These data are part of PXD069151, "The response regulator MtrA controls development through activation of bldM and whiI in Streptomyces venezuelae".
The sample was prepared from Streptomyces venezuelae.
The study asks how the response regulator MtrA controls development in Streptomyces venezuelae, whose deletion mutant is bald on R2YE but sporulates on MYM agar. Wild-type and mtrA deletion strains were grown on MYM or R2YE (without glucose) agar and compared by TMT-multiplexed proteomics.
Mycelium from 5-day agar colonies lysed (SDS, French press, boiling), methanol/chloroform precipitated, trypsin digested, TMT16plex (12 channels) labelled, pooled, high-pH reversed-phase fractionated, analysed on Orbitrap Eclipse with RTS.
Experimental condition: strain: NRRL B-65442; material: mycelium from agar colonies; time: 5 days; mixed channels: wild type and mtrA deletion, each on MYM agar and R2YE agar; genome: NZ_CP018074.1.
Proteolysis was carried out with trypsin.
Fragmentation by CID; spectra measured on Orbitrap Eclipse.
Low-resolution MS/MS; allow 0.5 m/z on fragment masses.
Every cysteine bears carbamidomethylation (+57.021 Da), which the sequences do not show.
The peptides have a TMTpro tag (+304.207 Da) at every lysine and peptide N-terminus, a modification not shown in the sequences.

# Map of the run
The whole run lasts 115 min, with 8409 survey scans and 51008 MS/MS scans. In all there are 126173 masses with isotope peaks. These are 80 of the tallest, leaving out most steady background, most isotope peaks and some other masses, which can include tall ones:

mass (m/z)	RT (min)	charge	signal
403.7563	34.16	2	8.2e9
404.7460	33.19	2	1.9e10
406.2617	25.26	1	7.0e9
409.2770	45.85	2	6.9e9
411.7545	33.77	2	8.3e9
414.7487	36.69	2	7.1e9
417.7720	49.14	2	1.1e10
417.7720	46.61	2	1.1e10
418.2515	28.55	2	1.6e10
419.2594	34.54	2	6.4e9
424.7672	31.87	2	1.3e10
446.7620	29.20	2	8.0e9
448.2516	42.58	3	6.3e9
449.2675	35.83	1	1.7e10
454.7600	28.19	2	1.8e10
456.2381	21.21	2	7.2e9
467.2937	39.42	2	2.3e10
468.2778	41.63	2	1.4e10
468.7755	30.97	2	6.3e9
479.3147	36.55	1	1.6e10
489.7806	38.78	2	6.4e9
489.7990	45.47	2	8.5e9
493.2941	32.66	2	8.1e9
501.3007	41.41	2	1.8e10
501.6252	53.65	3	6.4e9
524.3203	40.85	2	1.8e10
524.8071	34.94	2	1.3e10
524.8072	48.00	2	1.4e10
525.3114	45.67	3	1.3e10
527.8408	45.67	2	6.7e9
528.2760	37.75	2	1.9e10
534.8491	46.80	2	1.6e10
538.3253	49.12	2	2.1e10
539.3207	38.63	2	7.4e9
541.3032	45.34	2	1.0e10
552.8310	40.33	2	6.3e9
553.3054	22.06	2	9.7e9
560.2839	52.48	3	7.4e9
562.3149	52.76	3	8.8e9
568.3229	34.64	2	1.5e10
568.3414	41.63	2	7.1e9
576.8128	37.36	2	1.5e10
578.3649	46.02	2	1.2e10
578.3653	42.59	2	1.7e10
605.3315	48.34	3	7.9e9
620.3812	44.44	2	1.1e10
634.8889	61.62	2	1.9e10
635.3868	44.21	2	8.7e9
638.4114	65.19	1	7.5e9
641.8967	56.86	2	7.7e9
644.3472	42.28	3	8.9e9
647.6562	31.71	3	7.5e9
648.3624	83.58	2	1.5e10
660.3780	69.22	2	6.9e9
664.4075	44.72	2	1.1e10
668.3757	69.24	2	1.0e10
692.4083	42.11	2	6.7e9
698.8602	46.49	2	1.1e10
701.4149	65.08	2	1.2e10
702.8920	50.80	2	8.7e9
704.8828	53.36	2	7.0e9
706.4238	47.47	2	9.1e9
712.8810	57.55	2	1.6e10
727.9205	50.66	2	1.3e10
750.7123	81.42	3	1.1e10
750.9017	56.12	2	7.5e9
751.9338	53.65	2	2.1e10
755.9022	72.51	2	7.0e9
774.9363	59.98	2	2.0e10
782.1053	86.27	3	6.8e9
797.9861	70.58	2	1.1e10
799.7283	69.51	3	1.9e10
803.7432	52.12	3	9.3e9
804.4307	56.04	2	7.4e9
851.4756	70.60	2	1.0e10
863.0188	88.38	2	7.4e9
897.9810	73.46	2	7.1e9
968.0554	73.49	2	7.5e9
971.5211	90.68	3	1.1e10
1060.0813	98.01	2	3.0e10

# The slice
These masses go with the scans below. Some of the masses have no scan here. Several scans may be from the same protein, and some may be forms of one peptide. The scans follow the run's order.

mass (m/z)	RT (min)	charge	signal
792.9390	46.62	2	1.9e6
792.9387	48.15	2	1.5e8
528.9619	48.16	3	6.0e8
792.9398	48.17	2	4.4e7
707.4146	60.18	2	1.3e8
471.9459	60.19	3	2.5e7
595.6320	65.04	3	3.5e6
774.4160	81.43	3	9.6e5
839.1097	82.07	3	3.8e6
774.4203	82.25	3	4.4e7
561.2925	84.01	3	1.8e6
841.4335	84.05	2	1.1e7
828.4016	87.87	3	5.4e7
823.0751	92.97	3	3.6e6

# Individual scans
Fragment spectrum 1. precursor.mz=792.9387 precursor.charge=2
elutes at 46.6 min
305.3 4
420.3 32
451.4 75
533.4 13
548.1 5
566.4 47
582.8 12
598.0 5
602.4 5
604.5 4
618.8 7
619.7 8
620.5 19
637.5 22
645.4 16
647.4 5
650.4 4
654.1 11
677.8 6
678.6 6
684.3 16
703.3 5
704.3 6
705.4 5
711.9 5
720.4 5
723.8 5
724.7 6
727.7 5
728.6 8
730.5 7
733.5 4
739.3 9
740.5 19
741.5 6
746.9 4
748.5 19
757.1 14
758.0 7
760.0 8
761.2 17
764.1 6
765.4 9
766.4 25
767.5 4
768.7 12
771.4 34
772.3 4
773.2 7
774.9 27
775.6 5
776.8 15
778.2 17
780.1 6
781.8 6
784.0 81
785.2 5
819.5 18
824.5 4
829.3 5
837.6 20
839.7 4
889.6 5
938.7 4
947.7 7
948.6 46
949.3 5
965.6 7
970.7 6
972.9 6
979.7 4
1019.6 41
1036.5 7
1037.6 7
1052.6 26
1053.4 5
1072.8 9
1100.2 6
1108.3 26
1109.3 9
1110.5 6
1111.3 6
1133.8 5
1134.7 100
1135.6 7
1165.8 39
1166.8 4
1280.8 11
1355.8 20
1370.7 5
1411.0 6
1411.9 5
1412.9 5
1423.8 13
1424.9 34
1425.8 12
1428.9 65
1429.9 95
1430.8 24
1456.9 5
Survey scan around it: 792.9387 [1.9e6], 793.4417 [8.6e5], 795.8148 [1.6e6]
What each peak is: 451.4 y1, 566.4 y2, 637.5 y3, 766.4 y4, 837.6 y5, 965.6 y6, 1052.6 y7, 1165.8 y8, 420.3 b1, 533.4 b2, 620.5 b3, 748.5 b4, 819.5 b5, 948.6 b6, 1019.6 b7, 1134.7 b8, 602.4 b3-H2O, 730.5 b4-H2O, 784.0 parent-H2O^2+, 767.5 y4 iso1, 1135.6 b8 iso1, 1166.8 y8 iso1
Call: DISQAEADK
Match probability: 0.99

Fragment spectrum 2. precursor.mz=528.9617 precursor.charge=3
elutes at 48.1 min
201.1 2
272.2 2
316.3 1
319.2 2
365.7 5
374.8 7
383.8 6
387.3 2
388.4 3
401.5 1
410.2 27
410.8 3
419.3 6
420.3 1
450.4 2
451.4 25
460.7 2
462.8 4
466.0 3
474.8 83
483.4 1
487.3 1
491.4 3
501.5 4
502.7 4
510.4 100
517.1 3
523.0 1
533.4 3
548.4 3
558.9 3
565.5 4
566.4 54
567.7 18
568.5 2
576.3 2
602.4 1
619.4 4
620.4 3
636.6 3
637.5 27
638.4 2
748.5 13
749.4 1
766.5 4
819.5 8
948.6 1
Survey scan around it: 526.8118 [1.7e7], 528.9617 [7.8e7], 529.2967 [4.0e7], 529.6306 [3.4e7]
The same neutral mass as scan 1, at another charge. Shared peaks include that scan's b2, b4, b5, b6, y1, y2, y3 and y4.
What each peak is: 451.4 y1, 566.4 y2, 637.5 y3, 319.2 y3^2+, 766.5 y4, 383.8 y4^2+, 419.3 y5^2+, 533.4 b2, 748.5 b4, 819.5 b5, 948.6 b6, 474.8 b6^2+, 510.4 b7^2+, 567.7 b8^2+, 548.4 y2-H2O, 619.4 y3-H2O, 466.0 b6-H2O^2+, 501.5 b7-H2O^2+, 558.9 b8-H2O^2+, 410.2 b5^2+ or y5-H2O^2+, 638.4 y3 iso1, 749.4 b4 iso1
Call: DISQAEADK
Match probability: 0.99

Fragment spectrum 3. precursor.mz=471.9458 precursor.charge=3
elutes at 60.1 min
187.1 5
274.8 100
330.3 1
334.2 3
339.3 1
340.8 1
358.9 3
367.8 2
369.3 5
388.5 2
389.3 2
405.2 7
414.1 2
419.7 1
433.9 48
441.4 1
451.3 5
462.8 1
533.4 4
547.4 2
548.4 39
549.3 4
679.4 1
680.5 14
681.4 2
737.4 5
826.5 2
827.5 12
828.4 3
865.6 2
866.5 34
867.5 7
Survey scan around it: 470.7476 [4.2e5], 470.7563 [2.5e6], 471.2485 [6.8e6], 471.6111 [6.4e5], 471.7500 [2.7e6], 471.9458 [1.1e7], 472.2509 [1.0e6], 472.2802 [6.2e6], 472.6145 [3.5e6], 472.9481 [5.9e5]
What each peak is: 451.3 y1, 548.4 y2, 274.8 y2^2+, 367.8 y4^2+, 533.4 b2, 680.5 b3, 737.4 b4, 369.3 b4^2+, 866.5 b5, 433.9 b5^2+, 358.9 y4-H2O^2+, 549.3 y2 iso1, 681.4 b3 iso1, 867.5 b5 iso1
Call: EVFGEPK
Match probability: 0.99

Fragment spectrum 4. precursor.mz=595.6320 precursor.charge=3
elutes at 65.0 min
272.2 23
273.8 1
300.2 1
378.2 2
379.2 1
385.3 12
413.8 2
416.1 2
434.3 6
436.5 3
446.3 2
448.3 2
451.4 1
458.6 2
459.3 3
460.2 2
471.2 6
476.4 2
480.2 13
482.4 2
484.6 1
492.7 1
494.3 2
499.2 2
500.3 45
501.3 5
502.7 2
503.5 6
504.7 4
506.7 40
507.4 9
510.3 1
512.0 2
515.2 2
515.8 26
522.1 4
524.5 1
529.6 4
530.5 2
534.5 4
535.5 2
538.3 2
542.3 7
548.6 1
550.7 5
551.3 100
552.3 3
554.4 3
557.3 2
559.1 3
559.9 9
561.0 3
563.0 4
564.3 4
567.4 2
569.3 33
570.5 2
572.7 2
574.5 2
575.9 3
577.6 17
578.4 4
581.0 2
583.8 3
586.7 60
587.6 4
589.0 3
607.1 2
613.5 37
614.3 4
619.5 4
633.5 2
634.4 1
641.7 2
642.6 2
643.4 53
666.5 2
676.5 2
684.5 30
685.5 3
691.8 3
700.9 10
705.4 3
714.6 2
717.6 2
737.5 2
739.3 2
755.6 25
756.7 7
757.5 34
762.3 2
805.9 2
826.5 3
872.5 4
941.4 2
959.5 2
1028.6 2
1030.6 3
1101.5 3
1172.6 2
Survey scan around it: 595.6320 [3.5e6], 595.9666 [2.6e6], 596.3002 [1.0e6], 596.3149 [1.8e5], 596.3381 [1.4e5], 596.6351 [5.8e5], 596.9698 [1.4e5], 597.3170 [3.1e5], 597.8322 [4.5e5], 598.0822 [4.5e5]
What each peak is: 272.2 y2, 385.3 y3, 500.3 y4, 613.5 y5, 684.5 y6, 755.6 y7, 378.2 y7^2+, 826.5 y8, 1028.6 y10, 676.5 y12^2+, 434.3 b1, 872.5 b4, 480.2 b5^2+, 1030.6 b6, 515.8 b6^2+, 1101.5 b7, 551.3 b7^2+, 1172.6 b8, 586.7 b8^2+, 643.4 b9^2+, 700.9 b10^2+, 506.7 b6-H2O^2+, 577.6 b8-H2O^2+, 569.3 a2, 757.5 b11^2+ or b3, 501.3 y4 iso1, 614.3 y5 iso1, 685.5 y6 iso1, 756.7 y7 iso1
Call: EYCDSAAALDLPR
Match probability: 0.99

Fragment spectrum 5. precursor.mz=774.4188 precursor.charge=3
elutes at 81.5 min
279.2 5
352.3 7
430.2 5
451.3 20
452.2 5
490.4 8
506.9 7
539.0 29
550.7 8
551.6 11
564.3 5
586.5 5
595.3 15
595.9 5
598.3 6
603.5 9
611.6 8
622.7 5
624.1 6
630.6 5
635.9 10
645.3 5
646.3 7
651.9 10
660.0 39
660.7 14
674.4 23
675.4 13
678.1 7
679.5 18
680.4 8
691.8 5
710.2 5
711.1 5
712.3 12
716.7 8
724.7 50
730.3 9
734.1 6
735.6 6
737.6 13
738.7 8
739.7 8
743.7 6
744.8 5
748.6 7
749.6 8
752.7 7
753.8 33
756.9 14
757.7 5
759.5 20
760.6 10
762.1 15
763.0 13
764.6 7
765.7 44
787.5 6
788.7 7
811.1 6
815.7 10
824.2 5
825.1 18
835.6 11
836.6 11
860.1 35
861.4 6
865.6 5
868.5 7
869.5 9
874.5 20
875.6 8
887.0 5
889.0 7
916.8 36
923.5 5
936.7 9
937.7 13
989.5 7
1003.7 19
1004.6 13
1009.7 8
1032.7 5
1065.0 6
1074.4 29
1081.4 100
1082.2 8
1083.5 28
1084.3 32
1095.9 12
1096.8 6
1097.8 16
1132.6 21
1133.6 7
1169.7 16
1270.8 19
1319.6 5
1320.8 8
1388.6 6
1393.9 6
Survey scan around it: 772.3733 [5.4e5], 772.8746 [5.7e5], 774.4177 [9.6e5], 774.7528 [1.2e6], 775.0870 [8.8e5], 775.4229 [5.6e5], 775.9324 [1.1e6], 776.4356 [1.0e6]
What each peak is: 490.4 y3, 603.5 y4, 674.4 y5, 787.5 y6, 1003.7 y8, 1132.6 y9, 352.3 b3^2+, 989.5 b7, 539.0 b8^2+, 595.3 b9^2+, 660.0 b10^2+, 724.7 b11^2+, 860.1 b14^2+, 916.8 b15^2+, 1009.7 b16^2+, 1074.4 b17^2+, 765.7 y14-H2O^2+, 815.7 b13-H2O^2+, 874.5 y7 or y16^2+, 1004.6 y8 iso1, 1133.6 y9 iso1
Call: RLEAGGTSLEESLALWER
Match probability: 0.99

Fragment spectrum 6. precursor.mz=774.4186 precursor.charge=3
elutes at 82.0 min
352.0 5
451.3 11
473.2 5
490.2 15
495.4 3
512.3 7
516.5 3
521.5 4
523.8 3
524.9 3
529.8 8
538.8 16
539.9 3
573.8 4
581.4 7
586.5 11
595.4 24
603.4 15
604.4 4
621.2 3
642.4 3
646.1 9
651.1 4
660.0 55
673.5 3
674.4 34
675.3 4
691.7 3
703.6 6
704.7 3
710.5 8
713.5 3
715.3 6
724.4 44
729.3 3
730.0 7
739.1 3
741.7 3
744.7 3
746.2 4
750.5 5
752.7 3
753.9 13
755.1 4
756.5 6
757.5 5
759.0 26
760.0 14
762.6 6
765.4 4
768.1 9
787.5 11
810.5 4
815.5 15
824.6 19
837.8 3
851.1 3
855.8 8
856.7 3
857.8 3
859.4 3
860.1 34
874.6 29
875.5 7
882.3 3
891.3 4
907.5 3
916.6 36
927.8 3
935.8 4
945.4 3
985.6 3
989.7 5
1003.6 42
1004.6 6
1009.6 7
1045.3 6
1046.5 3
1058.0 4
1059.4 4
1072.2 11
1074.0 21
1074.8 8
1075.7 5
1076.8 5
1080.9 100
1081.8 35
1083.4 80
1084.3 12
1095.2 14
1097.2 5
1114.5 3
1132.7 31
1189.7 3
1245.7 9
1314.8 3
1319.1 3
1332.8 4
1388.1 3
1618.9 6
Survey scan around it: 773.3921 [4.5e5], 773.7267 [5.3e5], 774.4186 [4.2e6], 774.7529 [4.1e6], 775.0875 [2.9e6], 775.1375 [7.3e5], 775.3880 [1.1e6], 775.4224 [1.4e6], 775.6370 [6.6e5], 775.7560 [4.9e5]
Same precursor as scan 5. Shared peaks include scan 5's b16^2+, b17^2+, y3, y4, y5, y6, y8 and y9.
What each peak is: 490.2 y3, 603.4 y4, 674.4 y5, 787.5 y6, 874.6 y7, 1003.6 y8, 1132.7 y9, 1245.7 y10, 1332.8 y11, 1618.9 y15, 703.6 b3, 989.7 b7, 495.4 b7^2+, 1076.8 b8, 538.8 b8^2+, 1189.7 b9, 595.4 b9^2+, 660.0 b10^2+, 724.4 b11^2+, 768.1 b12^2+, 824.6 b13^2+, 860.1 b14^2+, 916.6 b15^2+, 1009.6 b16^2+, 1074.0 b17^2+, 473.2 y3-NH3, 985.6 y8-H2O, 1314.8 y11-H2O, 759.0 b12-H2O^2+, 815.5 b13-H2O^2+, 604.4 y4 iso1, 675.3 y5 iso1, 704.7 b3 iso1, 875.5 y7 iso1, 1004.6 y8 iso1
Call: RLEAGGTSLEESLALWER
Match probability: 0.99

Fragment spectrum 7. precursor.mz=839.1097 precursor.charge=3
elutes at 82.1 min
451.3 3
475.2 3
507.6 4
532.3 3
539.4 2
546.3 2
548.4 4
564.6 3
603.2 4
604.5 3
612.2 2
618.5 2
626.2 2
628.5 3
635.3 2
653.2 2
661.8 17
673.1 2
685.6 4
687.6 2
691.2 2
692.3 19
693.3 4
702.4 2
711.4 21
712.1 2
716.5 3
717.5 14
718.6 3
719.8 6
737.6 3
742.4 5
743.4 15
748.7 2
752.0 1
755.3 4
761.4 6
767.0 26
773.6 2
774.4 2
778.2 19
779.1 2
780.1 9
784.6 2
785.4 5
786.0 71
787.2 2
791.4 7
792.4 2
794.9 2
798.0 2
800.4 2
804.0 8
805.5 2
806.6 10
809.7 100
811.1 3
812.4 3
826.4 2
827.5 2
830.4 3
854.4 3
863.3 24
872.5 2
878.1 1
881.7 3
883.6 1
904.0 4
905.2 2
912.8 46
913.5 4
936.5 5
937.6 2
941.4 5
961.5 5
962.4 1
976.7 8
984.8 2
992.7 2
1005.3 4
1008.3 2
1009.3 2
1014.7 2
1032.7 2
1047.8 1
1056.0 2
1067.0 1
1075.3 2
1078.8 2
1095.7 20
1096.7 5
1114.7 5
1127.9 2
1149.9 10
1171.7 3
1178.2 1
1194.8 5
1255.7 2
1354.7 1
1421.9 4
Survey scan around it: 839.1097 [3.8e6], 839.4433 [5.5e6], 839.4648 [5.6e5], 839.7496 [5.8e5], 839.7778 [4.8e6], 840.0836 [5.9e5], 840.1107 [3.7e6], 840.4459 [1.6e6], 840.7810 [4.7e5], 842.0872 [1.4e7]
What each peak is: nothing assigned
Call: unidentified

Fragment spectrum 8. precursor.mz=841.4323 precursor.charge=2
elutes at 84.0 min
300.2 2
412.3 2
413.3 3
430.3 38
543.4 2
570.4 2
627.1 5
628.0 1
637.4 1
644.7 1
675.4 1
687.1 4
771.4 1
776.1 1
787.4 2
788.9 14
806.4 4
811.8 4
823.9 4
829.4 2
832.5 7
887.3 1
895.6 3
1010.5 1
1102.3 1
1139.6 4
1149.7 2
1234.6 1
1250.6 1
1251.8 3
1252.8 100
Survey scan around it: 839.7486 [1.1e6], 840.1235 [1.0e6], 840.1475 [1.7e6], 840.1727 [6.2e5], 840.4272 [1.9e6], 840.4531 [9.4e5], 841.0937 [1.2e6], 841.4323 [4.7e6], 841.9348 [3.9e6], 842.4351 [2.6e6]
What each peak is: 430.3 y4, 543.4 y5, 787.4 y7, 895.6 b6, 1139.6 b8, 1252.8 b9, 413.3 y4-NH3, 832.5 parent-H2O^2+
Call: GTVEGFDEIPSNL
Match probability: 0.90

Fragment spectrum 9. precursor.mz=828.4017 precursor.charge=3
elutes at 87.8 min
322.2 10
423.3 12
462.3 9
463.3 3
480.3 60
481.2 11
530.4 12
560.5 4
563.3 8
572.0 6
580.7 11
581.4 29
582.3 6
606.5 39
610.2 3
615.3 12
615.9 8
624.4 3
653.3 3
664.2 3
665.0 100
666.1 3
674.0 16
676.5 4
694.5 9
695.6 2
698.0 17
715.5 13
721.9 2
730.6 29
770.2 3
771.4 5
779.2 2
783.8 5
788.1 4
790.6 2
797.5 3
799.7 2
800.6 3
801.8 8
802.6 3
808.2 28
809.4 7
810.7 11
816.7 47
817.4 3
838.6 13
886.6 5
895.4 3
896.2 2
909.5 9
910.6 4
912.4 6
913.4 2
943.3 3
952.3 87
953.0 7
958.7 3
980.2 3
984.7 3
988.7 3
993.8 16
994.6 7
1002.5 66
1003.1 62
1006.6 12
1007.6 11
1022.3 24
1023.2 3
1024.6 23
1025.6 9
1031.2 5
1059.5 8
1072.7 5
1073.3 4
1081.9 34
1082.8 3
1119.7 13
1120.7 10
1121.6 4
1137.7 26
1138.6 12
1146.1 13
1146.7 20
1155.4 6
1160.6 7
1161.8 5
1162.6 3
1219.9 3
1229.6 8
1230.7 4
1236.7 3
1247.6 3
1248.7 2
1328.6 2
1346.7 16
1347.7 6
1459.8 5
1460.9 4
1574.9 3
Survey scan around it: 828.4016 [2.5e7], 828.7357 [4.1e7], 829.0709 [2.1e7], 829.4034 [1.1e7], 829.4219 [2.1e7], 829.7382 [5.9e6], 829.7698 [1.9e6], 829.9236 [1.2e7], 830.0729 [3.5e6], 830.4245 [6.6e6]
What each peak is: 322.2 y2, 423.3 y3, 480.3 y4, 581.4 y5, 694.5 y6, 909.5 y8, 1024.6 y9, 1137.7 y10, 1236.7 y11, 797.5 b4, 912.4 b5, 1059.5 b6, 530.4 b6^2+, 1160.6 b7, 1247.6 b8, 1346.7 b9, 674.0 b9^2+, 1459.8 b10, 730.6 b10^2+, 1574.9 b11, 838.6 b12^2+, 952.3 b14^2+, 1002.5 b15^2+, 1031.2 b16^2+, 1081.9 b17^2+, 462.3 y4-H2O, 563.3 y5-H2O, 676.5 y6-H2O, 790.6 y7-H2O, 1006.6 y9-H2O, 1229.6 b8-H2O, 665.0 b9-H2O^2+, 993.8 b15-H2O^2+, 1022.3 b16-H2O^2+, 1146.1 b18-H2O^2+, 481.2 y4 iso1, 582.3 y5 iso1, 695.6 y6 iso1, 910.6 y8 iso1, 913.4 b5 iso1, 1025.6 y9 iso1, 1138.6 y10 iso1, 1161.8 b7 iso1, 1230.7 b8-H2O iso1, 1248.7 b8 iso1, 1347.7 b9 iso1, 1460.9 b10 iso1
Call: M[Oxidation]SEEDFTSVLDTNLTGTFR
Match probability: 0.99

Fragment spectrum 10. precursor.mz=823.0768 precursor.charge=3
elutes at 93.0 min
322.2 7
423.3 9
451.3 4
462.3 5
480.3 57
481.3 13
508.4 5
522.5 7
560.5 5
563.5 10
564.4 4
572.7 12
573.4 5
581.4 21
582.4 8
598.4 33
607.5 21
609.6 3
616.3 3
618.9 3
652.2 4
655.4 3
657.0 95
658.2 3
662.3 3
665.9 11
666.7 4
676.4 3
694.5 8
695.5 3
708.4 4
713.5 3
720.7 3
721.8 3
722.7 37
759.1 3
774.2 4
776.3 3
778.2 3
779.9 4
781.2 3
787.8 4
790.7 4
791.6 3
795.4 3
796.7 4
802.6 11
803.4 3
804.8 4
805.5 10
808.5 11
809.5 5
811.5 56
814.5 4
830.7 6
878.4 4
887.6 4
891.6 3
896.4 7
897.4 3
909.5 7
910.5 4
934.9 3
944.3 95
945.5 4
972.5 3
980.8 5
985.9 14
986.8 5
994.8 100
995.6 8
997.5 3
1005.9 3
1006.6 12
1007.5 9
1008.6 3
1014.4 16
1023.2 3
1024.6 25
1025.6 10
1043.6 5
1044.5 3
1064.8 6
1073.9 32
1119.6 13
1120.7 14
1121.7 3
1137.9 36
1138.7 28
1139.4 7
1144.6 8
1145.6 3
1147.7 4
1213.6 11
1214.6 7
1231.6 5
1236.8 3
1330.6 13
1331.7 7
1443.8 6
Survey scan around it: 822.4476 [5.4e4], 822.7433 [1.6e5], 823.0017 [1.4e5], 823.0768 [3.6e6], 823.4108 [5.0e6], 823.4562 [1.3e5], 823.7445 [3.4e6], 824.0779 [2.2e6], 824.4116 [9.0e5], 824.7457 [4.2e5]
Against scan 9, this peptide measures about 15.97 Da lighter. Recurring here: that scan's y2, y3, y4, y5, y6, y8, y9 and y11. Moved by the same mass: that scan's b5 to 896.4, b6 to 1043.6, b7 to 1144.6, b8 to 1231.6, b9 to 1330.6.
What each peak is: 322.2 y2, 423.3 y3, 480.3 y4, 581.4 y5, 694.5 y6, 808.5 y7, 909.5 y8, 1024.6 y9, 1236.8 y11, 618.9 y11^2+, 896.4 b5, 1043.6 b6, 1144.6 b7, 572.7 b7^2+, 1231.6 b8, 1330.6 b9, 665.9 b9^2+, 1443.8 b10, 722.7 b10^2+, 944.3 b14^2+, 994.8 b15^2+, 1073.9 b17^2+, 462.3 y4-H2O, 891.6 y8-H2O, 1119.6 y10-H2O, 1120.7 y10-NH3, 1213.6 b8-H2O, 657.0 b9-H2O^2+, 481.3 y4 iso1, 582.4 y5 iso1, 695.5 y6 iso1, 809.5 y7 iso1, 897.4 b5 iso1, 910.5 y8 iso1, 1025.6 y9 iso1, 1044.5 b6 iso1, 1121.7 y10-NH3 iso1, 1145.6 b7 iso1, 1214.6 b8-H2O iso1, 1331.7 b9 iso1
Call: MSEEDFTSVLDTNLTGTFR
Match probability: 0.90

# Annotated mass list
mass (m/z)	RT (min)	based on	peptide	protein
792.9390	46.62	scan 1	DISQAEADK	Penicillin-binding protein (A0A5P2AT16)
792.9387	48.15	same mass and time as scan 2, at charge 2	DISQAEADK	Penicillin-binding protein (A0A5P2AT16)
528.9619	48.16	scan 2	DISQAEADK	Penicillin-binding protein (A0A5P2AT16)
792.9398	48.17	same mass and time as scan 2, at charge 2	DISQAEADK	Penicillin-binding protein (A0A5P2AT16)
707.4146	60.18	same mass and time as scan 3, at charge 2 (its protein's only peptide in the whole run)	EVFGEPK	Acetoacetate decarboxylase (A0A5P2B3P8) (rests on one peptide)
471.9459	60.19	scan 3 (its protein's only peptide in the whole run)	EVFGEPK	Acetoacetate decarboxylase (A0A5P2B3P8) (rests on one peptide)
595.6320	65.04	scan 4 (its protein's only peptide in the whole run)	EYCDSAAALDLPR	Hydrolase (A0A5P2AS86) (rests on one peptide)
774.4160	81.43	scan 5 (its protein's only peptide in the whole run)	RLEAGGTSLEESLALWER	xseB (rests on one peptide)
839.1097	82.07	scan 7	unassigned	-
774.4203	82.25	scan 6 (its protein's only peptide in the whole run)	RLEAGGTSLEESLALWER	xseB (rests on one peptide)
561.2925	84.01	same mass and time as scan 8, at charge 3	GTVEGFDEIPSNL	Penicillin-binding protein (A0A5P2AT16)
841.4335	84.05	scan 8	GTVEGFDEIPSNL	Penicillin-binding protein (A0A5P2AT16)
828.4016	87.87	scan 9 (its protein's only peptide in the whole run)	M[Oxidation]SEEDFTSVLDTNLTGTFR	fabG (rests on one peptide)
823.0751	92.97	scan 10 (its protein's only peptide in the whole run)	MSEEDFTSVLDTNLTGTFR	fabG (rests on one peptide)

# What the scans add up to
- Scans 1, 2 and 8: 2 peptides of Penicillin-binding protein (DEJ46_21460, A0A5P2AT16). These scans cover residues 47-59 and 266-274 of its 747 residues.